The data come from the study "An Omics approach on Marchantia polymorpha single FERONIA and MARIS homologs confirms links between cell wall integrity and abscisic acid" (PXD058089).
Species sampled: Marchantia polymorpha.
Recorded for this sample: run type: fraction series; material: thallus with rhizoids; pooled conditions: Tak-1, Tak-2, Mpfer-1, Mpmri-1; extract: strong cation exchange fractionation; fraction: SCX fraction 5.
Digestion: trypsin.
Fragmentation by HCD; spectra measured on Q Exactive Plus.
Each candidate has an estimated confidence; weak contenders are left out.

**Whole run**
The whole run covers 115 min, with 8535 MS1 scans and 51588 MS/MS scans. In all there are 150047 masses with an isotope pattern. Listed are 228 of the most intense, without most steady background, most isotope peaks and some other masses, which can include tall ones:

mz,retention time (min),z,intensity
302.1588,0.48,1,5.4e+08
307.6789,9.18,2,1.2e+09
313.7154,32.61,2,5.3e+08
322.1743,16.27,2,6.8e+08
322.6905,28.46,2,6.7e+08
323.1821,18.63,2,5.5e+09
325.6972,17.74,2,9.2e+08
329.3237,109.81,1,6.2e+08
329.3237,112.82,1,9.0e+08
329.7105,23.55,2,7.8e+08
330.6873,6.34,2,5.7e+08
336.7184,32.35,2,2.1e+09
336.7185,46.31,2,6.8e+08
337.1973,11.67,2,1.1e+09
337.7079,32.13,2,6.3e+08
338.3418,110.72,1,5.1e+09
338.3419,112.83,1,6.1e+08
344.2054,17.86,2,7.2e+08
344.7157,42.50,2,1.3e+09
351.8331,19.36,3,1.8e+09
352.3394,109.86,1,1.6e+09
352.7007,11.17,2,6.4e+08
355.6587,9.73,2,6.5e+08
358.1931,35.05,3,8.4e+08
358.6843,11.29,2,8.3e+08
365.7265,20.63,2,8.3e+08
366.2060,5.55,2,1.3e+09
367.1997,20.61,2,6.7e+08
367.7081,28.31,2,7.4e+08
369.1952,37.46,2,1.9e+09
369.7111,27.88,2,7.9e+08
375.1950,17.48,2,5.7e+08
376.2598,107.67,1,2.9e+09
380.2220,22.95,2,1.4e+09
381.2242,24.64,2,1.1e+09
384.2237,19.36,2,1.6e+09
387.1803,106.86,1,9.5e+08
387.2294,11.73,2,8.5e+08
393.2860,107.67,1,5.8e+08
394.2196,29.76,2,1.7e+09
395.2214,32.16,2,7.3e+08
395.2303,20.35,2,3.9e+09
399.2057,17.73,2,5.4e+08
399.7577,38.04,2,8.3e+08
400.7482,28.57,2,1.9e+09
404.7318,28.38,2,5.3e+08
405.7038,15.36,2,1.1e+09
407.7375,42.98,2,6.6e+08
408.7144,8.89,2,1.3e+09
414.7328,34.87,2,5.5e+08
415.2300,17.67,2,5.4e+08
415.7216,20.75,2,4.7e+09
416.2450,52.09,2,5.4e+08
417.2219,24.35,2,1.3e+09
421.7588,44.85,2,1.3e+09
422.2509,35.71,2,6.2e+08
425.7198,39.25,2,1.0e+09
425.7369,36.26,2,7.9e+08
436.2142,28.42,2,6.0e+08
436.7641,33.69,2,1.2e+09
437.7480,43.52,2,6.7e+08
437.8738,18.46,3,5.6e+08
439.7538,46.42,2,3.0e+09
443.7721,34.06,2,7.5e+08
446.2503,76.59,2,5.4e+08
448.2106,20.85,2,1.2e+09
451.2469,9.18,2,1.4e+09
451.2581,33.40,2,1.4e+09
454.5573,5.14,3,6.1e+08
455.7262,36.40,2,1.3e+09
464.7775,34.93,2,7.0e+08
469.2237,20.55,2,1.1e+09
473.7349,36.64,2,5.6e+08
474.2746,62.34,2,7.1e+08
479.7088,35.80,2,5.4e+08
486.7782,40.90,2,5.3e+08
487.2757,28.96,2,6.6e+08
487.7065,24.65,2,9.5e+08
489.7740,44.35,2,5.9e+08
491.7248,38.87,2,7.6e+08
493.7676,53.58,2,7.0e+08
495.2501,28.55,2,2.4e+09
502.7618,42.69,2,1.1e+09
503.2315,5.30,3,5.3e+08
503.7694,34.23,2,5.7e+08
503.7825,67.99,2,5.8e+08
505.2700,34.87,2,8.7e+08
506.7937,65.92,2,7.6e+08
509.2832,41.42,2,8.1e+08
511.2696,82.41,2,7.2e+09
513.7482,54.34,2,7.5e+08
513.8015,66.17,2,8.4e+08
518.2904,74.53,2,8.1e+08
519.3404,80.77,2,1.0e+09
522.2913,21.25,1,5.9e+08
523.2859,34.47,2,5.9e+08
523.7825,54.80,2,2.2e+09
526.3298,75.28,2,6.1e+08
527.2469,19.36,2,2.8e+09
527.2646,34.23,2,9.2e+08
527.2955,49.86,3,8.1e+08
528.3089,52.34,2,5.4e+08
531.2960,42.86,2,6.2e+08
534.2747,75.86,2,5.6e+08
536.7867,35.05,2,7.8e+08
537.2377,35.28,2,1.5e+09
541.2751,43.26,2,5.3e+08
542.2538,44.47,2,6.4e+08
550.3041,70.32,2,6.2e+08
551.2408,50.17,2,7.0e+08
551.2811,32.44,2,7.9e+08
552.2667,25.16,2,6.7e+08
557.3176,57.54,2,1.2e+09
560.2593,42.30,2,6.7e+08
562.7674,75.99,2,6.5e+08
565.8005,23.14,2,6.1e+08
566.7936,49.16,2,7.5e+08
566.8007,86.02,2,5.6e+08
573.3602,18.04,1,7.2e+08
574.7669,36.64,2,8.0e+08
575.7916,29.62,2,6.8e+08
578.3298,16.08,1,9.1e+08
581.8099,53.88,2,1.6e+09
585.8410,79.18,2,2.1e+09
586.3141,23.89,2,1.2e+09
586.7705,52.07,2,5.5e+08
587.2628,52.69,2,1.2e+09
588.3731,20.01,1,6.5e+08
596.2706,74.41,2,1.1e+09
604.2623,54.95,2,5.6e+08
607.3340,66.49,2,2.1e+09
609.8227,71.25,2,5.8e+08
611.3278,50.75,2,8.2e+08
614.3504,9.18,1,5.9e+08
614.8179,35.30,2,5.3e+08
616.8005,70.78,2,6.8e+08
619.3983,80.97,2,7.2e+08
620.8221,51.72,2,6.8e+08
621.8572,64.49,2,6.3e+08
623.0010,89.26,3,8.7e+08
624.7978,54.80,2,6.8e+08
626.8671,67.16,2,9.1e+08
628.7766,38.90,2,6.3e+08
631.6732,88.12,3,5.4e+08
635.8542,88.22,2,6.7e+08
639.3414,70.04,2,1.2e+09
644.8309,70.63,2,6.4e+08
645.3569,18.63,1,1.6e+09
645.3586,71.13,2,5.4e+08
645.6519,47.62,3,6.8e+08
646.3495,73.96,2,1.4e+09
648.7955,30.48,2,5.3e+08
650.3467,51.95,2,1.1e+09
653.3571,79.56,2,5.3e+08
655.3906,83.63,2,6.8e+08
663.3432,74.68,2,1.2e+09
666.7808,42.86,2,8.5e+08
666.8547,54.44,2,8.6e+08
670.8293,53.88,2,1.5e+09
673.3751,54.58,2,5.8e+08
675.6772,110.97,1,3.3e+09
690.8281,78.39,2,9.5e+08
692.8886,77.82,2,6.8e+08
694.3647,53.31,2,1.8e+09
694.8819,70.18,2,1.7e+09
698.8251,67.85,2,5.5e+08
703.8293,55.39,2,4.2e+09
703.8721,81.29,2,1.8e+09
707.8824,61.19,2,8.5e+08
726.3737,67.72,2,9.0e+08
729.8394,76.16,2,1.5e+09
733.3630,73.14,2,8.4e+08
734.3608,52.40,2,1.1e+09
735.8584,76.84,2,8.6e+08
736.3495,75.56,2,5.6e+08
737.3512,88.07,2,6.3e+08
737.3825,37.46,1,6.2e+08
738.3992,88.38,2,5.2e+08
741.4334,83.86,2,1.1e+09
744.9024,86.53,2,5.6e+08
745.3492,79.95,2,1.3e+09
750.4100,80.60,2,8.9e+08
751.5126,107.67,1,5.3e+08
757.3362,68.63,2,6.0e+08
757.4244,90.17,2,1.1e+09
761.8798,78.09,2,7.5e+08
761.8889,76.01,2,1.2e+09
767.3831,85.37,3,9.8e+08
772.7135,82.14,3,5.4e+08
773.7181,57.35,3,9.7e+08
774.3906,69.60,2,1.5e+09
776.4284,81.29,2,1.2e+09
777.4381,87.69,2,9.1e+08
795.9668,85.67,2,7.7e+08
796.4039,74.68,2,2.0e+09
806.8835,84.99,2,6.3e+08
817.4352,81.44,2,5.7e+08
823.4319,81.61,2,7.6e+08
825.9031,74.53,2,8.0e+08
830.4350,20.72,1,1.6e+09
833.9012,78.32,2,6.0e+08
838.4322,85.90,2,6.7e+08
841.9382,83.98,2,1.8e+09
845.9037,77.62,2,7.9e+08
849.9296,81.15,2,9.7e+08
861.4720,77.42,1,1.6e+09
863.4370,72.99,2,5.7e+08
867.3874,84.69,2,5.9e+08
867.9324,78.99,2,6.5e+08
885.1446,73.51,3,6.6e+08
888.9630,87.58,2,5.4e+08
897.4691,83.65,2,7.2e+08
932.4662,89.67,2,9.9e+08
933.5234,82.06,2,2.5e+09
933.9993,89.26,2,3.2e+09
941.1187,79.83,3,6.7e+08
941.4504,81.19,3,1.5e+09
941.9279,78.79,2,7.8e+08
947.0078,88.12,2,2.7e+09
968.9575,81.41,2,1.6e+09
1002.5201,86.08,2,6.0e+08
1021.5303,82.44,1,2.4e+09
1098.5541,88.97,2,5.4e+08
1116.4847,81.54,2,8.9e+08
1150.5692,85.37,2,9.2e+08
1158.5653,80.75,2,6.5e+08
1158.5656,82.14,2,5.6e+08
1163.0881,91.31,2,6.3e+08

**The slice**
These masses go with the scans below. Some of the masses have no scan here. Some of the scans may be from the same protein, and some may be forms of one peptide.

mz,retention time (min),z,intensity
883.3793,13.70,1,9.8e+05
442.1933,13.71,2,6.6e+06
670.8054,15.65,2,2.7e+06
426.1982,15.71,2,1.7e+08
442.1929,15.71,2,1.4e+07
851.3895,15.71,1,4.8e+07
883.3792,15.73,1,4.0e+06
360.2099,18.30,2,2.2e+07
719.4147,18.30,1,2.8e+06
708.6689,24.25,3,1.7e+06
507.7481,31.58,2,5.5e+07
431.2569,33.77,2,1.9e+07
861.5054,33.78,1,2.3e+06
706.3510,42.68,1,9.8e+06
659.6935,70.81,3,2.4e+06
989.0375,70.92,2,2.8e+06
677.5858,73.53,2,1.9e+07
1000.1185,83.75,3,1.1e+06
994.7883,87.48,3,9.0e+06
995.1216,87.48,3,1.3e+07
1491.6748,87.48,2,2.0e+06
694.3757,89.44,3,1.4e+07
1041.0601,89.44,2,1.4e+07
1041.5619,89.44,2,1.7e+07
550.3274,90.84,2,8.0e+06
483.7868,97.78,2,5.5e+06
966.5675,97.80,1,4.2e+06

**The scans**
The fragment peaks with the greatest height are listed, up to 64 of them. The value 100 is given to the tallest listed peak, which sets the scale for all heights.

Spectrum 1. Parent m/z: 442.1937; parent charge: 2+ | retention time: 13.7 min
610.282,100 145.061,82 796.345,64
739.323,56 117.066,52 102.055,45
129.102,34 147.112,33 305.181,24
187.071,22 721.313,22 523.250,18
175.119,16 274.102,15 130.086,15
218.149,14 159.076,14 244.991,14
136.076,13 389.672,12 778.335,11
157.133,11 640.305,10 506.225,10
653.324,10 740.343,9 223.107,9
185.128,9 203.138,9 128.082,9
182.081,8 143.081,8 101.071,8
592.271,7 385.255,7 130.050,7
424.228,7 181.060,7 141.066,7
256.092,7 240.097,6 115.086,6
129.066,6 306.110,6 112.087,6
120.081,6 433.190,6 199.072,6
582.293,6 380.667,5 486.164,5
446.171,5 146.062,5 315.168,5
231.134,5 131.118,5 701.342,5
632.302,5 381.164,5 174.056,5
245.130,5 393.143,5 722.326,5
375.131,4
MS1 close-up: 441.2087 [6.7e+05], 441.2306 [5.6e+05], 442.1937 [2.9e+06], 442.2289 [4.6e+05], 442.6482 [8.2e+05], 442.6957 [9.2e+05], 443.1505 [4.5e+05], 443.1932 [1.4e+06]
Identified fragments:
  147.112 y1
  218.149 y2
  305.181 y3
  523.250 y4
  610.282 y5
  739.323 y6
  796.345 y7
  145.061 b2
  274.102 b3
  129.102 y1-H2O
  130.086 y1-NH3
  506.225 y4-NH3
  592.271 y5-H2O
  721.313 y6-H2O
  778.335 y7-H2O
  389.672 y7-H2O++
  256.092 b3-H2O
  117.066 a2
  433.190 parent-H2O++
  141.066 int(SA-H2O)
  159.076 int(SA)
  187.071 int(GE)
  306.110 int(SW[+31.9898])
  102.055 imm. E
Call: SGESW[+31.9898]SAK (confidence 0.90)

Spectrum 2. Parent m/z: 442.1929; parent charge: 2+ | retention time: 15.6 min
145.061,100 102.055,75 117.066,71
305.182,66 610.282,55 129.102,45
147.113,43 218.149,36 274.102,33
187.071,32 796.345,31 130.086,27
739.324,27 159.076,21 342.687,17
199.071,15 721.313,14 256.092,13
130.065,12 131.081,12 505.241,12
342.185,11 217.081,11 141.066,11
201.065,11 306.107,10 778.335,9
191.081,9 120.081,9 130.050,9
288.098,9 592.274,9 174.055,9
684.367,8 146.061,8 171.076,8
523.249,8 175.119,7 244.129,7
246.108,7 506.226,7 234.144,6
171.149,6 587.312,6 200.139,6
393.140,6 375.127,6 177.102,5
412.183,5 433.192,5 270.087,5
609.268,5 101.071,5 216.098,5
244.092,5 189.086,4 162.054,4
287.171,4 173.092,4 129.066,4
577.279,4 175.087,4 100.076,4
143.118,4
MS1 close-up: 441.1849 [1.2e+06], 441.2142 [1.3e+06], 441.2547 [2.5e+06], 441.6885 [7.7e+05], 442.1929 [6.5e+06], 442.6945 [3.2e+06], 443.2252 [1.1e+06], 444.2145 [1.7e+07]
The same precursor as scan 1, but 2 min later. The peaks in common include scan 1's b3, y1, y2, y3, y4, y5, y6 and y7.
Identified fragments:
  147.113 y1
  218.149 y2
  305.182 y3
  523.249 y4
  610.282 y5
  739.324 y6
  796.345 y7
  145.061 b2
  274.102 b3
  129.102 y1-H2O
  130.086 y1-NH3
  200.139 y2-H2O
  287.171 y3-H2O
  505.241 y4-H2O
  506.226 y4-NH3
  592.274 y5-H2O
  721.313 y6-H2O
  778.335 y7-H2O
  256.092 b3-H2O
  117.066 a2
  246.108 a3
  131.081 int(SA-CO)
  141.066 int(SA-H2O)
  159.076 int(SA)
  187.071 int(GE)
  189.086 int(ES-CO)
  199.071 int(ES-H2O)
  217.081 int(ES)
  288.098 int(SW[+31.9898]-H2O)
  306.107 int(SW[+31.9898])
  375.127 int(SW[+31.9898]S-H2O)
  393.140 int(SW[+31.9898]S)
  102.055 imm. E
Call: SGESW[+31.9898]SAK (confidence 0.90)

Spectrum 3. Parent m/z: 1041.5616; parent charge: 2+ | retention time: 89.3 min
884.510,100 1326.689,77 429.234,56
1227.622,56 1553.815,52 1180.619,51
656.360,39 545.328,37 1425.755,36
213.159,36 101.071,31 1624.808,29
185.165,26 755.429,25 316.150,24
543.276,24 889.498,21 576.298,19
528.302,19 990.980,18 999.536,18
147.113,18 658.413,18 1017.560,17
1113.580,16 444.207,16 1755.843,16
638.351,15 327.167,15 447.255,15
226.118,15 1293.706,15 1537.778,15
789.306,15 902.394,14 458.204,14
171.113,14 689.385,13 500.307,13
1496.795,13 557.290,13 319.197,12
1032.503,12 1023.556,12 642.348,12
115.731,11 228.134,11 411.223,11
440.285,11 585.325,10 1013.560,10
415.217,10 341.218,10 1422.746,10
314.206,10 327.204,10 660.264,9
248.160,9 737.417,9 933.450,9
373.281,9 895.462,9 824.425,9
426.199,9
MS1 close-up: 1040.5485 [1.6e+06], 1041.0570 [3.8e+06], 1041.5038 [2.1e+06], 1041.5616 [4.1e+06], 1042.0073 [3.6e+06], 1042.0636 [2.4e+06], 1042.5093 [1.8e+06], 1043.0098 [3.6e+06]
Identified fragments:
  147.113 y1
  373.281 y3
  545.328 y5
  658.413 y6
  884.510 y8
  999.536 y9
  1113.580 y10
  557.290 y10++
  1227.622 y11
  1326.689 y12
  1425.755 y13
  1496.795 y14
  1553.815 y15
  213.159 b2
  314.206 b3
  429.234 b4
  528.302 b5
  585.325 b6
  656.360 b7
  755.429 b8
  411.223 b4-H2O
  638.351 b7-H2O
  737.417 b8-H2O
  185.165 a2
  500.307 a5
  171.113 int(AV)
  228.134 int(VGA)
  316.150 int(VTD)
  327.204 int(VGAV)
  415.217 int(VTDV)
Call: LVTDVGAVVNNDPEIGDLLK with an M+1 precursor (confidence 0.99)

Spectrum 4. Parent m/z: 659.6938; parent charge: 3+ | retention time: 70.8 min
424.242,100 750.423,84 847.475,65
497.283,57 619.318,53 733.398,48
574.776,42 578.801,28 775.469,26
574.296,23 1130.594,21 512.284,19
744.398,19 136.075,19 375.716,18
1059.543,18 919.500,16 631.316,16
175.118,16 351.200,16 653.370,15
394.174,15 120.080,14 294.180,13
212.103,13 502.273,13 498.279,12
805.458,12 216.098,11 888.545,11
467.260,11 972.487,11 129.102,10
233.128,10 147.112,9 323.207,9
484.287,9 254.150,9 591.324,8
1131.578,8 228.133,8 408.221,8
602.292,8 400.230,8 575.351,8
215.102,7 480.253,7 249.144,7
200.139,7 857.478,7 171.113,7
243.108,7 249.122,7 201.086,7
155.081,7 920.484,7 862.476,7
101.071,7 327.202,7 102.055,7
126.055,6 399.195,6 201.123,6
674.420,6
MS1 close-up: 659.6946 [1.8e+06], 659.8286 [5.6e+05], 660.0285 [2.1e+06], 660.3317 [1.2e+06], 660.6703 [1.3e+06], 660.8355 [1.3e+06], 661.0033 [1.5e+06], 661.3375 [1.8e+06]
Identified fragments:
  175.118 y1
  400.230 y4
  497.283 y5
  249.144 y5++
  653.370 y7
  750.423 y8
  375.716 y8++
  847.475 y9
  424.242 y9++
  733.398 y16++
  327.202 b4
  512.284 b6
  805.458 b9
  862.476 b10
  919.500 b11
  1130.594 b13
  480.253 y5-NH3
  591.324 b7-H2O
  129.102 a2
  484.287 a6
  155.081 int(GP)
  171.113 int(GI)
  212.103 int(PN)
  228.133 int(GIG)
  243.108 int(GGQ)
  254.150 int(PVG)
  294.180 int(PPV)
  351.200 int(PPVG)
  408.221 int(PPVGG)
  101.071 imm. Q
Call: VGIGGQPPVGGPNPPGVPPGAR (confidence 0.99)

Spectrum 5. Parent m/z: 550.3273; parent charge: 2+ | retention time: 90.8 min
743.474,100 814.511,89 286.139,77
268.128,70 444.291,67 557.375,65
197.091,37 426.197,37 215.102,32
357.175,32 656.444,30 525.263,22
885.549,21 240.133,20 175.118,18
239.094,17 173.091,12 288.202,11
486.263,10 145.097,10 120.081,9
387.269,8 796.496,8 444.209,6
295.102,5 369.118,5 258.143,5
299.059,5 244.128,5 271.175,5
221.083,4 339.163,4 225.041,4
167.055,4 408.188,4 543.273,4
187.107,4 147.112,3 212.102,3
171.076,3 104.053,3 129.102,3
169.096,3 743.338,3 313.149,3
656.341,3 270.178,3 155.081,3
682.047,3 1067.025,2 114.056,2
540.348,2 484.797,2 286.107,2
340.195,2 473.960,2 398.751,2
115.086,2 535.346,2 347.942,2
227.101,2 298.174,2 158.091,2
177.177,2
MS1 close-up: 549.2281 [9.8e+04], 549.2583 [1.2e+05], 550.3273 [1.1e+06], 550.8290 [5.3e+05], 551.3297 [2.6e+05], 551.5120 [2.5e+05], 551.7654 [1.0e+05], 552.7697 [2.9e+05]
Identified fragments:
  175.118 y1
  288.202 y2
  387.269 y3
  444.291 y4
  557.375 y5
  656.444 y6
  743.474 y7
  814.511 y8
  885.549 y9
  114.056 b1
  215.102 b2
  286.139 b3
  357.175 b4
  444.209 b5
  543.273 b6
  158.091 y1-NH3
  271.175 y2-NH3
  540.348 y5-NH3
  796.496 y8-H2O
  398.751 y8-H2O++
  484.797 y10-H2O++
  197.091 b2-H2O
  268.128 b3-H2O
  339.163 b4-H2O
  426.197 b5-H2O
  525.263 b6-H2O
  187.107 a2
  258.143 a3
  145.097 int(TA-CO)
  155.081 int(TA-H2O)
  173.091 int(TA)
  244.128 int(TAA)
  270.178 int(VLG)
Call: [+42.0106]-ATAASVLGVLR (confidence 0.99)

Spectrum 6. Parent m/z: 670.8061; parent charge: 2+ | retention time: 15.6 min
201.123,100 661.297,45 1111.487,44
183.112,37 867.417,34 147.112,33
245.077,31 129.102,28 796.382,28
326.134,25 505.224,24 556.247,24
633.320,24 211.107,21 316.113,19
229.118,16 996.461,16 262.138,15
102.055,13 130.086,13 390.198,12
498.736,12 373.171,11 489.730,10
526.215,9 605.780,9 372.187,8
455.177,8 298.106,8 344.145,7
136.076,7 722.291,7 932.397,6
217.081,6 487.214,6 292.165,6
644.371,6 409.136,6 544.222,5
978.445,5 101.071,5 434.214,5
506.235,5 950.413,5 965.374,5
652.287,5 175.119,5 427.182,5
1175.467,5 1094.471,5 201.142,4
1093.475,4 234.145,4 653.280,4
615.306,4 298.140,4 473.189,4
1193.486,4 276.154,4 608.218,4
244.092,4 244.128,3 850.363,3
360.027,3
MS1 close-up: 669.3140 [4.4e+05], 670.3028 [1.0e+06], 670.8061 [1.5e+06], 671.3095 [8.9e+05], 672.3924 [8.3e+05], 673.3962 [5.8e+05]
Identified fragments:
  147.112 y1
  262.138 y2
  390.198 y3
  505.224 y4
  633.320 y5
  796.382 y6
  867.417 y7
  434.214 y7++
  996.461 y8
  498.736 y8++
  1111.487 y9
  556.247 y9++
  605.780 y10++
  229.118 b2
  344.145 b3
  473.189 b4
  544.222 b5
  950.413 b8
  1193.486 b10
  129.102 y1-H2O
  130.086 y1-NH3
  244.128 y2-H2O
  372.187 y3-H2O
  373.171 y3-NH3
  487.214 y4-H2O
  615.306 y5-H2O
  978.445 y8-H2O
  489.730 y8-H2O++
  1093.475 y9-H2O
  1094.471 y9-NH3
  211.107 b2-H2O
  326.134 b3-H2O
  455.177 b4-H2O
  526.215 b5-H2O
  932.397 b8-H2O
  102.055 a1
  201.123 a2
  661.297 parent-H2O++
  217.081 int(DE-CO)
  244.092 int(DQ)
  245.077 int(DE)
  292.165 int(YK)
  316.113 int(DEA)
  101.071 imm. Q
  136.076 imm. Y
Call: EVDEAYKDQDK with an M+1 precursor (confidence 0.99)

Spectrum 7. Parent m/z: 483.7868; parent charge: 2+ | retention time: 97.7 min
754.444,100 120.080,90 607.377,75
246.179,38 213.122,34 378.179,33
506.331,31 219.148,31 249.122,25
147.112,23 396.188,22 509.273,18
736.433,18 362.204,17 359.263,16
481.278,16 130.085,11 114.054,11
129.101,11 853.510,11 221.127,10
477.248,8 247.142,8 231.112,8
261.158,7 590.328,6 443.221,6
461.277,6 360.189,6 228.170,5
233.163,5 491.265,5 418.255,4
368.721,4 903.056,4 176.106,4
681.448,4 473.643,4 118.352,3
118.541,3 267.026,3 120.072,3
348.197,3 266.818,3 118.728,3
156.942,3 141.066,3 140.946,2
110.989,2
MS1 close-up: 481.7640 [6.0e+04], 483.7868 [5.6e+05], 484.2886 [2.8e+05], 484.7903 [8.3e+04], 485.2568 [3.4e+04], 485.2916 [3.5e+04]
Identified fragments:
  147.112 y1
  246.179 y2
  359.263 y3
  506.331 y4
  607.377 y5
  754.444 y6
  853.510 y7
  114.054 b1
  213.122 b2
  360.189 b3
  129.101 y1-H2O
  130.085 y1-NH3
  228.170 y2-H2O
  736.433 y6-H2O
  368.721 y6-H2O++
  418.255 y7-H2O++
  219.148 int(VF-CO)
  221.127 int(FT-CO)
  231.112 int(FT-H2O)
  233.163 int(FI-CO)
  247.142 int(VF)
  249.122 int(FT)
  261.158 int(FI)
  362.204 int(TFI)
  378.179 int(FTF-H2O)
  396.188 int(FTF)
  509.273 int(FTFI)
  120.080 imm. F
Call: [+42.0106]-AVFTFIVK (confidence 0.99)

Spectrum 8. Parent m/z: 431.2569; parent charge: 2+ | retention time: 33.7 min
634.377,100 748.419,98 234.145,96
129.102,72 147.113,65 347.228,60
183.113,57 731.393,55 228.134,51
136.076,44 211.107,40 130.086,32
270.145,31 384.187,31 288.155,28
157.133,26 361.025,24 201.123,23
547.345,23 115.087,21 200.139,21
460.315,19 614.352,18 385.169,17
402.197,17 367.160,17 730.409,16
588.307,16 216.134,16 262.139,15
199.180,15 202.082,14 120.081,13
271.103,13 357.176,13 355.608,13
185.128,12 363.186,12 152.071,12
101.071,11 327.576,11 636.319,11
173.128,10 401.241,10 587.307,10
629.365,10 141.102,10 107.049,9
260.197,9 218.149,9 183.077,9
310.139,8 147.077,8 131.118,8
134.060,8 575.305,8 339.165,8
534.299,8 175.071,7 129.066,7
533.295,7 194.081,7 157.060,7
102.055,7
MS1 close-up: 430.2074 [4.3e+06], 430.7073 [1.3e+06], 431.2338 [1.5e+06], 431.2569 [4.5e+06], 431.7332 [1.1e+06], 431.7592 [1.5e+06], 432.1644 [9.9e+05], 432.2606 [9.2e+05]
Identified fragments:
  147.113 y1
  234.145 y2
  347.228 y3
  460.315 y4
  547.345 y5
  634.377 y6
  748.419 y7
  228.134 b2
  402.197 b4
  129.102 y1-H2O
  130.086 y1-NH3
  216.134 y2-H2O
  730.409 y7-H2O
  731.393 y7-NH3
  211.107 b2-NH3
  384.187 b4-H2O
  385.169 b4-NH3
  200.139 a2
  147.077 int(SS-CO)
  157.060 int(SS-H2O)
  173.128 int(SI-CO)
  175.071 int(SS)
  183.113 int(SI-H2O)
  201.123 int(SI)
  202.082 int(NS)
  270.145 int(SSI-H2O)
  288.155 int(SSI)
  401.241 int(SSII)
Call: LNSSIISK (confidence 0.99)

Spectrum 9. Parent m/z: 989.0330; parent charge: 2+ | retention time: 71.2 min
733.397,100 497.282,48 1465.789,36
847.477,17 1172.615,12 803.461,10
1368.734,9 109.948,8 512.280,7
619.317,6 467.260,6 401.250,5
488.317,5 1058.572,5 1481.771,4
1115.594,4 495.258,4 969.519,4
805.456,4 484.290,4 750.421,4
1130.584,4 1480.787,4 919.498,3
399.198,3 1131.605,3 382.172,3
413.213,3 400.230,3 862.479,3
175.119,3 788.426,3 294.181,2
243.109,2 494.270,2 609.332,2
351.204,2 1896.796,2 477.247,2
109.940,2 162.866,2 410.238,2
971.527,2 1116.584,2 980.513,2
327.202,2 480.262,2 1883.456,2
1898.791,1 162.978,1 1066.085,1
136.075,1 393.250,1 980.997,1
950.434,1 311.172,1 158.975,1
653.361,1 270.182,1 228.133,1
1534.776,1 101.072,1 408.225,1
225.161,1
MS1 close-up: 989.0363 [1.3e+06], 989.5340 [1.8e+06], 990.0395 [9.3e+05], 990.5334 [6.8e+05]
Same neutral mass as scan 4, in a different charge state and at about the same time. The peaks in common include scan 4's b11, b13, y1, y4, y5, y8, y9 and y16++.
Identified fragments:
  175.119 y1
  400.230 y4
  497.282 y5
  750.421 y8
  847.477 y9
  1058.572 y11
  1115.594 y12
  1172.615 y13
  1368.734 y15
  1465.789 y16
  733.397 y16++
  270.182 b3
  327.202 b4
  512.280 b6
  609.332 b7
  805.456 b9
  862.479 b10
  919.498 b11
  1130.584 b13
  1480.787 b17
  494.270 b6-H2O
  495.258 b6-NH3
  788.426 b9-NH3
  484.290 a6
  980.513 parent-NH3++
  228.133 int(GIG)
  243.109 int(GGQ)
  294.181 int(PPV)
  311.172 int(PVGG)
  351.204 int(PPVG)
  408.225 int(PPVGG)
  101.072 imm. Q
Call: VGIGGQPPVGGPNPPGVPPGAR (confidence 0.99)

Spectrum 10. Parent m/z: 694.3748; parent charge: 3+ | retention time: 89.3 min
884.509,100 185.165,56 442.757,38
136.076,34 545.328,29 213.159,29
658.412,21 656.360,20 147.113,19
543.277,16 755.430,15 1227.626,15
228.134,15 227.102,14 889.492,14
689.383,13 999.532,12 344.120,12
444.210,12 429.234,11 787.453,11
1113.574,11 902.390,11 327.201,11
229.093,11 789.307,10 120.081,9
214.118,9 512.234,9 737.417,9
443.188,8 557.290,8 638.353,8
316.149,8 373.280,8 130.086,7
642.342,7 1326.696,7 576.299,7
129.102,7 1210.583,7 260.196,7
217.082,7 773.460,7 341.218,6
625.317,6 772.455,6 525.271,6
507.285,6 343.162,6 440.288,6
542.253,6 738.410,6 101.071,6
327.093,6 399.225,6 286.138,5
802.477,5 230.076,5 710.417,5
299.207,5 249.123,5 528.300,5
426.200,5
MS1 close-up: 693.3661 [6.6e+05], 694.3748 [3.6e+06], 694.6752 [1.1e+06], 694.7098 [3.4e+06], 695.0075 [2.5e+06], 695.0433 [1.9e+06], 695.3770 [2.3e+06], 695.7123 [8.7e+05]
Identified fragments:
  147.113 y1
  260.196 y2
  373.280 y3
  545.328 y5
  658.412 y6
  787.453 y7
  884.509 y8
  442.757 y8++
  999.532 y9
  1113.574 y10
  557.290 y10++
  1227.626 y11
  1326.696 y12
  213.159 b2
  429.234 b4
  528.300 b5
  656.360 b7
  755.430 b8
  129.102 y1-H2O
  130.086 y1-NH3
  1210.583 y11-NH3
  638.353 b7-H2O
  737.417 b8-H2O
  185.165 a2
  214.118 int(VN)
  217.082 int(TD)
  227.102 int(PE)
  228.134 int(VGA)
  229.093 int(NN)
  230.076 int(ND)
  286.138 int(IGD)
  316.149 int(VTD)
  327.201 int(VGAV)
  343.162 int(DVGA)
  344.120 int(NND)
  399.225 int(IGDL)
  443.188 int(VNND)
  512.234 int(PEIGD)
  625.317 int(PEIGDL)
Call: LVTDVGAVVNNDPEIGDLLK (confidence 0.99)

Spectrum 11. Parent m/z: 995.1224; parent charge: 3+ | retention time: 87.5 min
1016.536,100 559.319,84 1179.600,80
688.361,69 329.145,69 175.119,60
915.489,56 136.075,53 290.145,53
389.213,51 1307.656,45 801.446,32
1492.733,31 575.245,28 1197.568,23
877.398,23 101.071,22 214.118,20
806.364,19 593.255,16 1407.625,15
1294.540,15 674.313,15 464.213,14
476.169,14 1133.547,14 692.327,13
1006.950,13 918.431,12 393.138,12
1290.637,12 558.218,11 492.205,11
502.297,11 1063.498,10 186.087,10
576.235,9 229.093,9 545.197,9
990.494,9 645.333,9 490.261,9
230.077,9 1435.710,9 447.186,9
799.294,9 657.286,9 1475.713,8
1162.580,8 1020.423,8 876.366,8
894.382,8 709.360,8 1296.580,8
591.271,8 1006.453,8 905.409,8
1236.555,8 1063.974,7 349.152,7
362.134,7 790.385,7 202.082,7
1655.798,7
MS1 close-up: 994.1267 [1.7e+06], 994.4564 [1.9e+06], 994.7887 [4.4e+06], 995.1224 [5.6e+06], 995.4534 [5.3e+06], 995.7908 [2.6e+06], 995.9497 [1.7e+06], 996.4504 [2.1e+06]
Identified fragments:
  175.119 y1
  290.145 y2
  389.213 y3
  502.297 y4
  559.319 y5
  688.361 y6
  801.446 y7
  915.489 y8
  1016.536 y9
  1179.600 y10
  1307.656 y11
  1435.710 y12
  1492.733 y13
  1655.798 y14
  214.118 b2
  329.145 b3
  492.205 b4
  593.255 b5
  692.327 b6
  894.382 b8
  1162.580 y10-NH3
  1290.637 y11-NH3
  645.333 y11-H2O++
  709.360 y12-H2O++
  1475.713 y13-NH3
  575.245 b5-H2O
  674.313 b6-H2O
  876.366 b8-H2O
  464.213 a4
  186.087 int(GQ)
  202.082 int(SN)
  230.077 int(ND)
  349.152 int(YGQ)
  393.138 int(NDY)
  101.071 imm. Q
  136.075 imm. Y
Call: VNDYTVDSMTSNYGQQYTNLEGLVDR with an M+1 precursor (confidence 0.98)

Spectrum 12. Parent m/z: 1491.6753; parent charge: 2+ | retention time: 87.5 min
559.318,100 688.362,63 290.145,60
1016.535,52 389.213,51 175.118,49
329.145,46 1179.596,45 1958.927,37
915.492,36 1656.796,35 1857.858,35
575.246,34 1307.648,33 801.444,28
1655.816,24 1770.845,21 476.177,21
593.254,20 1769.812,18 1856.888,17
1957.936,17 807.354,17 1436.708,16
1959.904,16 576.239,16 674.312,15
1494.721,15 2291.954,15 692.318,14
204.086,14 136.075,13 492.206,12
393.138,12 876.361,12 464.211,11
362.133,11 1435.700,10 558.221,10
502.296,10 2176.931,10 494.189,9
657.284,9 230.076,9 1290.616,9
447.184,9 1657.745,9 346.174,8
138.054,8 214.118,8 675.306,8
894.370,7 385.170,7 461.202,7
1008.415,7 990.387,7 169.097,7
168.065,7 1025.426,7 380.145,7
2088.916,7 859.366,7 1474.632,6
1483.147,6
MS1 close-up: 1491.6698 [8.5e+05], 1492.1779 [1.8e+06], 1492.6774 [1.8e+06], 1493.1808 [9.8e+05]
Identified fragments:
  175.118 y1
  290.145 y2
  389.213 y3
  502.296 y4
  559.318 y5
  688.362 y6
  801.444 y7
  915.492 y8
  1016.535 y9
  1179.596 y10
  1307.648 y11
  1435.700 y12
  1655.816 y14
  1856.888 y16
  1957.936 y17
  214.118 b2
  329.145 b3
  492.206 b4
  593.254 b5
  692.318 b6
  807.354 b7
  894.370 b8
  1025.426 b9
  1290.616 y11-NH3
  575.246 b5-H2O
  674.312 b6-H2O
  675.306 b6-NH3
  876.361 b8-H2O
  464.211 a4
  1483.147 parent-NH3++
  230.076 int(ND)
  362.133 int(DYT-H2O)
  380.145 int(DYT)
  393.138 int(NDY)
  494.189 int(NDYT)
  136.075 imm. Y
  1436.708 y12 M+1
  1958.927 y17 M+1
Call: VNDYTVDSMTSNYGQQYTNLEGLVDR (confidence 0.99)

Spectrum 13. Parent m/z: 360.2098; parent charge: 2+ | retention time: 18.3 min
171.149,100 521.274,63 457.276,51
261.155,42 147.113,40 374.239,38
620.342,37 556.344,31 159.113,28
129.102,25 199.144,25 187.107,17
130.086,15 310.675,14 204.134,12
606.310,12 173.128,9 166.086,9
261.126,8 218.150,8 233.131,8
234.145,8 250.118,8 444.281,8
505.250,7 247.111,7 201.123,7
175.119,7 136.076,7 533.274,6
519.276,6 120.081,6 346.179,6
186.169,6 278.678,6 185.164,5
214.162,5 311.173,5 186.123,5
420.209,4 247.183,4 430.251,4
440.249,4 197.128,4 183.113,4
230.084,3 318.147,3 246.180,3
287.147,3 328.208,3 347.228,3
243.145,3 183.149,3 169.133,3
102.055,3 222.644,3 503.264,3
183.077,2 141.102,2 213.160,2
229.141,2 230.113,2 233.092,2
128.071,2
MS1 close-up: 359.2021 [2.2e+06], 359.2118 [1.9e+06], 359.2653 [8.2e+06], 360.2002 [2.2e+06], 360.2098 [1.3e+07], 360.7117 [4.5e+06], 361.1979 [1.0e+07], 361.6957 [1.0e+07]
Identified fragments:
  147.113 y1
  204.134 y2
  261.155 y3
  374.239 y4
  521.274 y5
  620.342 y6
  310.675 y6++
  199.144 b2
  346.179 b3
  129.102 y1-H2O
  130.086 y1-NH3
  186.123 y2-H2O
  187.107 y2-NH3
  243.145 y3-H2O
  457.276 y5-CH4SO
  556.344 y6-CH4SO
  278.678 y6-CH4SO++
  171.149 a2
  328.208 parent-CH4SO++
  233.131 int(M[+15.9949]L-CO)
  247.111 int(VM[+15.9949])
  261.126 int(M[+15.9949]L)
  318.147 int(M[+15.9949]LG)
Call: VVM[+15.9949]LGGK (confidence 0.99)

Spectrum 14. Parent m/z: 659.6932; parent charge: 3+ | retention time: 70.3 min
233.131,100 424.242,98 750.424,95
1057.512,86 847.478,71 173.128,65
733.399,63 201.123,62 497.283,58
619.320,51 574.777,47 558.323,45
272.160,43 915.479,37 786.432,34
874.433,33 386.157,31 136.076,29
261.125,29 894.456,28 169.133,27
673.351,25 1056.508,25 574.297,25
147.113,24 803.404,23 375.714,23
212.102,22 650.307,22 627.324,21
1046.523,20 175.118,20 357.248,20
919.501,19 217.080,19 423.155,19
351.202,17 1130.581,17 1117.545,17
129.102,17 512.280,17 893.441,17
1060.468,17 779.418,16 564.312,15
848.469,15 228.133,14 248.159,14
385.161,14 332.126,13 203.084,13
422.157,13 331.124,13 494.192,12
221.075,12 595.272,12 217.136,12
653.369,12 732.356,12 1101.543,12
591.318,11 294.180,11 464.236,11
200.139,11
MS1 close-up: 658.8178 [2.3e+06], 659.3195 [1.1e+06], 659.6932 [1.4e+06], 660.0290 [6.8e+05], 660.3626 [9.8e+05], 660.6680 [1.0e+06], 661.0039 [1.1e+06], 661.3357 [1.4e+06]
Same precursor as scan 4. Recurring here: scan 4's y1, y5, y7, y8, y8++, y9, y9++ and y16++.
Identified fragments:
  175.118 y1
  497.283 y5
  653.369 y7
  750.424 y8
  375.714 y8++
  847.478 y9
  424.242 y9++
  733.399 y16++
  512.280 b6
  919.501 b11
  1130.581 b13
  591.318 b7-H2O
  129.102 a2
  212.102 int(GGP)
  228.133 int(GIG)
  294.180 int(PPV)
  351.202 int(PPVG)
Call: VGIGGQPPVGGPNPPGVPPGAR (confidence 0.90)
Probable co-eluting peptide: SENLAAMEDPLK [z=2] - y1 147.113, b2 217.080, b3 331.124, y3 357.248, y6 732.356, y8 874.433

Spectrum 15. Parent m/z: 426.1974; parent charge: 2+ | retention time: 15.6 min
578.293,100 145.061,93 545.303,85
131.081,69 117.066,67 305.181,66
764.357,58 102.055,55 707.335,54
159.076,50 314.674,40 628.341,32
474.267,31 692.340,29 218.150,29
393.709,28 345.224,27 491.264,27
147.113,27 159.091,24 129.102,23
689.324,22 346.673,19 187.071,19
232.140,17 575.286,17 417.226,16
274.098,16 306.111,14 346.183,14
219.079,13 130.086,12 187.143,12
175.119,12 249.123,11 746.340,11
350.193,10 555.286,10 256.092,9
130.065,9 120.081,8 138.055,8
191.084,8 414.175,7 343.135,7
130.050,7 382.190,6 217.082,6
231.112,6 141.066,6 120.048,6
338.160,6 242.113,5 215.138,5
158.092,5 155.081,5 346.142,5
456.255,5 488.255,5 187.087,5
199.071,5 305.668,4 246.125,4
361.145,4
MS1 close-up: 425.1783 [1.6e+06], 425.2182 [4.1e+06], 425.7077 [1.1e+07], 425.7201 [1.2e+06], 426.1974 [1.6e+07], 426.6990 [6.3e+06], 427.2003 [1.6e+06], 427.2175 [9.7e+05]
Compared with scan 2, this peptide measures about 31.99 Da lighter. The peaks in common include scan 2's b2, y1, y2 and y3. Moved by the same mass: scan 2's y4 to 491.264, y5 to 578.293, y6 to 707.335, y7 to 764.357.
Identified fragments:
  147.113 y1
  218.150 y2
  305.181 y3
  491.264 y4
  578.293 y5
  707.335 y6
  764.357 y7
  145.061 b2
  129.102 y1-H2O
  130.086 y1-NH3
  689.324 y6-H2O
  746.340 y7-H2O
  256.092 b3-H2O
  117.066 a2
  187.071 int(GE)
  199.071 int(ES-H2O)
  217.082 int(ES)
  102.055 imm. E
  159.091 imm. W
Call: SGESWSAK (confidence 0.99)
Probable co-eluting peptide: SAM[+15.9949]AELGR [z=2] - b2 159.076, y1 175.119, y2 232.140, b3 306.111, y3 345.224, y4 474.267, y5 545.303, y6 692.340

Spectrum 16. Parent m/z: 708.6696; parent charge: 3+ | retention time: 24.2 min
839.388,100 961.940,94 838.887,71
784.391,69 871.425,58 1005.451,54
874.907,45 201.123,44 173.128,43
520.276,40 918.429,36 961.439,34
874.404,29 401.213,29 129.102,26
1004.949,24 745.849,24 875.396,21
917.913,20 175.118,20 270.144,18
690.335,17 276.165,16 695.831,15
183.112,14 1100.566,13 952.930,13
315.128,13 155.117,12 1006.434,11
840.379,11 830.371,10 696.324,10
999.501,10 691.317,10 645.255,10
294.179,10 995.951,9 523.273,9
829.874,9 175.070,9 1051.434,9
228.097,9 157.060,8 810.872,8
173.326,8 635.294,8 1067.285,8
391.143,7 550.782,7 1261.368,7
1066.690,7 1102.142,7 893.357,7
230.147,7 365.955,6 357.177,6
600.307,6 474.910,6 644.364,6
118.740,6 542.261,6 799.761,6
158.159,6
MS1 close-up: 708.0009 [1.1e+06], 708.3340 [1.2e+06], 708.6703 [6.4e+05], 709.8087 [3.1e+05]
Identified fragments:
  175.118 y1
  401.213 y3
  600.307 y5
  784.391 y7
  871.425 y8
  1100.566 y10
  550.782 y10++
  745.849 y14++
  838.887 y16++
  874.404 y17++
  917.913 y18++
  961.439 y19++
  1004.949 y20++
  201.123 b2
  829.874 y16-H2O++
  830.371 y16-NH3++
  952.930 y19-NH3++
  995.951 y20-H2O++
  183.112 b2-H2O
  270.144 b3-H2O
  357.177 b4-H2O
  173.128 a2
  157.060 int(SS-H2O)
  175.070 int(SS)
  230.147 int(TK)
  391.143 int(TSSD)
  839.388 y16++ M+1
  874.907 y17++ M+1
  961.940 y19++ M+1
  1005.451 y20++ M+1
Call: LSSSAGETSSDTKSPSAQPER with an M+2 precursor (confidence 0.99)

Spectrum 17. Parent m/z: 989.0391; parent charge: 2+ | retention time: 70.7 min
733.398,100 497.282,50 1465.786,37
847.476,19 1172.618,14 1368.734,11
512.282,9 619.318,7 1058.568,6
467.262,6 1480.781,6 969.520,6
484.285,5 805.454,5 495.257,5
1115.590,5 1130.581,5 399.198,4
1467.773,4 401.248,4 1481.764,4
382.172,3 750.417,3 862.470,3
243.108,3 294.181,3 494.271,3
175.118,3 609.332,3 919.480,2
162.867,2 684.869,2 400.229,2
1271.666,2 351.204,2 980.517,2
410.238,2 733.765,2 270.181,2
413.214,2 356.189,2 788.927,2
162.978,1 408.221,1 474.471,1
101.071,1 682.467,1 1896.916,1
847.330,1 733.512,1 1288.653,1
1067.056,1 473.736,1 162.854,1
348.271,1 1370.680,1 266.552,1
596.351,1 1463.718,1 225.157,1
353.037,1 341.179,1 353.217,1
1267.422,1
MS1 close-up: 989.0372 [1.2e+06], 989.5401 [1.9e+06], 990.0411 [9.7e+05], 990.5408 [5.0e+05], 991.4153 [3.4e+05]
The same neutral mass as scan 4, in a different charge state and at about the same time. Shared peaks include that scan's b10, b13, y1, y4, y5, y8, y9 and y16++.
Identified fragments:
  175.118 y1
  400.229 y4
  497.282 y5
  596.351 y6
  750.417 y8
  847.476 y9
  1058.568 y11
  1115.590 y12
  1172.618 y13
  1271.666 y14
  1368.734 y15
  684.869 y15++
  1465.786 y16
  733.398 y16++
  270.181 b3
  512.282 b6
  609.332 b7
  805.454 b9
  862.470 b10
  1130.581 b13
  1480.781 b17
  494.271 b6-H2O
  495.257 b6-NH3
  484.285 a6
  980.517 parent-NH3++
  243.108 int(GGQ)
  294.181 int(PPV)
  351.204 int(PPVG)
  356.189 int(IGGQ)
  408.221 int(PPVGG)
  101.071 imm. Q
Call: VGIGGQPPVGGPNPPGVPPGAR (confidence 0.99)

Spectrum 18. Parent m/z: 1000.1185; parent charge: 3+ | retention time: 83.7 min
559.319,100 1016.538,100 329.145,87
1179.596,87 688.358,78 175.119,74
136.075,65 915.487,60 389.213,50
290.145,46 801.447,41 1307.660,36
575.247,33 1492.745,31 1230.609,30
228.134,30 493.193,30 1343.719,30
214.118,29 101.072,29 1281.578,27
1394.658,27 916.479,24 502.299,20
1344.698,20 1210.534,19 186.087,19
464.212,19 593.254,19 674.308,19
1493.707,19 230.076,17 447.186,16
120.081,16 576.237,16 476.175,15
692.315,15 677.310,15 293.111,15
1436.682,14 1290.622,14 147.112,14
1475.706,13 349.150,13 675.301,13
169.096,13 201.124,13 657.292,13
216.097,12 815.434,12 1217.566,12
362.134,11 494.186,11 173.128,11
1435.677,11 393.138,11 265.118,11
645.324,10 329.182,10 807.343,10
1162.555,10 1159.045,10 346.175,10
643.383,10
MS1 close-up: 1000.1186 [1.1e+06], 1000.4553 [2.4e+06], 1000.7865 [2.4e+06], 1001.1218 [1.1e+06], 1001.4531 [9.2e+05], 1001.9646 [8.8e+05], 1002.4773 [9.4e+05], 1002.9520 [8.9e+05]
Compared with scan 12, this peptide measures about 16.00 Da heavier. Recurring here: that scan's y4, y5, y6, y7, y8, y9, y10 and y11.
Identified fragments:
  175.119 y1
  290.145 y2
  389.213 y3
  502.299 y4
  559.319 y5
  688.358 y6
  801.447 y7
  915.487 y8
  1016.538 y9
  1179.596 y10
  1307.660 y11
  1492.745 y13
  214.118 b2
  329.145 b3
  593.254 b5
  692.315 b6
  807.343 b7
  1162.555 y10-NH3
  1290.622 y11-NH3
  645.324 y11-H2O++
  1475.706 y13-NH3
  575.247 b5-H2O
  576.237 b5-NH3
  674.308 b6-H2O
  675.301 b6-NH3
  173.128 int(TV-CO)
  186.087 int(GQ)
  201.124 int(TV)
  216.097 int(TN)
  228.134 int(NL)
  230.076 int(ND)
  265.118 int(YT)
  329.182 int(TNL)
  349.150 int(YGQ)
  393.138 int(NDY)
  494.186 int(NDYT)
  101.072 imm. Q
  136.075 imm. Y
Call: VNDYTVDSM[+15.9949]TSNYGQQYTNLEGLVDR (confidence 0.99)

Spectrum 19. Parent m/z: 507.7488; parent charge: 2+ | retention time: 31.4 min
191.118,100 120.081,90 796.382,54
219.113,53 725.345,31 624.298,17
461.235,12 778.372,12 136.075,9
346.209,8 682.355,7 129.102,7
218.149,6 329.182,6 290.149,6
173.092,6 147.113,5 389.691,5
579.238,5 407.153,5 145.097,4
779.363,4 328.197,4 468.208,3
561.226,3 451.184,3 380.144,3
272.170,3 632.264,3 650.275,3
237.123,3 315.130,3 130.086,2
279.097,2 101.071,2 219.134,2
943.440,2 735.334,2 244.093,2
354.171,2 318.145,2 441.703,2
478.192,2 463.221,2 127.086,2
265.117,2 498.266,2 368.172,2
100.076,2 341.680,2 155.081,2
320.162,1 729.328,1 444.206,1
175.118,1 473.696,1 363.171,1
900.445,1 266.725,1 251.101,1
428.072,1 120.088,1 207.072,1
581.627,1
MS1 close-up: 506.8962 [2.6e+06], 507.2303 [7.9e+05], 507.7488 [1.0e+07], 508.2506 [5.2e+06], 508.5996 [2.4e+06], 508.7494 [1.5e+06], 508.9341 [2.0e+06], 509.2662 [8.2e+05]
Identified fragments:
  147.113 y1
  218.149 y2
  346.209 y3
  461.235 y4
  624.298 y5
  725.345 y6
  796.382 y7
  219.113 b2
  290.149 b3
  129.102 y1-H2O
  130.086 y1-NH3
  328.197 y3-H2O
  329.182 y3-NH3
  444.206 y4-NH3
  354.171 y6-H2O++
  778.372 y7-H2O
  779.363 y7-NH3
  389.691 y7-H2O++
  463.221 y8-H2O++
  191.118 a2
  145.097 int(AT-CO)
  155.081 int(AT-H2O)
  173.092 int(AT)
  237.123 int(TY-CO)
  244.093 int(DQ)
  251.101 int(YD-CO)
  265.117 int(TY)
  279.097 int(YD)
  315.130 int(DQA)
  320.162 int(FAT)
  380.144 int(TYD)
  407.153 int(YDQ)
  451.184 int(ATYD)
  478.192 int(YDQA)
  101.071 imm. Q
  120.081 imm. F
  136.075 imm. Y
Call: AFATYDQAK (confidence 0.99)

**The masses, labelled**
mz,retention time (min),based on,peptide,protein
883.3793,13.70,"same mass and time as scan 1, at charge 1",SGESW[+31.9898]SAK,60S acidic ribosomal protein P3 (A0A176WHU5)
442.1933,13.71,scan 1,SGESW[+31.9898]SAK,60S acidic ribosomal protein P3 (A0A176WHU5)
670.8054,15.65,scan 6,EVDEAYKDQDK with an M+1 precursor,"Alpha-1,4 glucan phosphorylase (A0A176W7D3)"
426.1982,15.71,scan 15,SGESWSAK,60S acidic ribosomal protein P3 (A0A176WHU5)
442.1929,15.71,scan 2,SGESW[+31.9898]SAK,60S acidic ribosomal protein P3 (A0A176WHU5)
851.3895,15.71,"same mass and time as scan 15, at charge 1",SGESWSAK,60S acidic ribosomal protein P3 (A0A176WHU5)
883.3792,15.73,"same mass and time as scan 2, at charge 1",SGESW[+31.9898]SAK,60S acidic ribosomal protein P3 (A0A176WHU5)
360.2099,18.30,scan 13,VVM[+15.9949]LGGK,"Alpha-1,4 glucan phosphorylase (A0A176W7D3)"
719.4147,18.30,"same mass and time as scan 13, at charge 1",VVM[+15.9949]LGGK,"Alpha-1,4 glucan phosphorylase (A0A176W7D3)"
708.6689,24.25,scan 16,LSSSAGETSSDTKSPSAQPER with an M+2 precursor,Uncharacterized protein (A0A176W3Z4)
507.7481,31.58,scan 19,AFATYDQAK,"Alpha-1,4 glucan phosphorylase (A0A176W7D3)"
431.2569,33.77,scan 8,LNSSIISK,Uncharacterized protein (A0A176W3Z4)
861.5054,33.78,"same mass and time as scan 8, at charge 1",LNSSIISK,Uncharacterized protein (A0A176W3Z4)
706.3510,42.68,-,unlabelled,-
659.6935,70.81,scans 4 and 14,VGIGGQPPVGGPNPPGVPPGAR,Uncharacterized protein (A0A176W3Z4)
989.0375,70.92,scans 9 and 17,VGIGGQPPVGGPNPPGVPPGAR,Uncharacterized protein (A0A176W3Z4)
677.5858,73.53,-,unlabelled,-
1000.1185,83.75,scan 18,VNDYTVDSM[+15.9949]TSNYGQQYTNLEGLVDR,Uncharacterized protein (A0A176W3Z4)
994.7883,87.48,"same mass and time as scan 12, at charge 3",VNDYTVDSMTSNYGQQYTNLEGLVDR,Uncharacterized protein (A0A176W3Z4)
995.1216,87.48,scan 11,VNDYTVDSMTSNYGQQYTNLEGLVDR with an M+1 precursor,Uncharacterized protein (A0A176W3Z4)
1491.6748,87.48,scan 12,VNDYTVDSMTSNYGQQYTNLEGLVDR,Uncharacterized protein (A0A176W3Z4)
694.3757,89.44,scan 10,LVTDVGAVVNNDPEIGDLLK,"Alpha-1,4 glucan phosphorylase (A0A176W7D3)"
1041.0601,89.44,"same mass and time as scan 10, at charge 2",LVTDVGAVVNNDPEIGDLLK,"Alpha-1,4 glucan phosphorylase (A0A176W7D3)"
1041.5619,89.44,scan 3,LVTDVGAVVNNDPEIGDLLK with an M+1 precursor,"Alpha-1,4 glucan phosphorylase (A0A176W7D3)"
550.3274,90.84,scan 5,[+42.0106]-ATAASVLGVLR,Uncharacterized protein (A0A176W3Z4)
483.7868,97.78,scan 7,[+42.0106]-AVFTFIVK,60S acidic ribosomal protein P3 (A0A176WHU5)
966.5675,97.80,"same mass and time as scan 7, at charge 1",[+42.0106]-AVFTFIVK,60S acidic ribosomal protein P3 (A0A176WHU5)

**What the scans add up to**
- Scans 1, 2, 7 and 15: 2 peptides of 60S acidic ribosomal protein P3 (AXG93_2834s1060, A0A176WHU5). These scans cover residues 2-9 and 11-18 of its 123 residues.
- Scans 3, 6, 10, 13 and 19: 4 peptides of Alpha-1,4 glucan phosphorylase (AXG93_1335s1250, A0A176W7D3). These scans cover residues 617-632, 637-656 and 802-812 of its 849 residues.
- Scans 4, 5, 8, 9, 11, 12, 14, 16, 17 and 18: 5 peptides of Uncharacterized protein (AXG93_4193s1450, A0A176W3Z4). These scans cover residues 2-12, 123-177 and 247-268 of its 306 residues.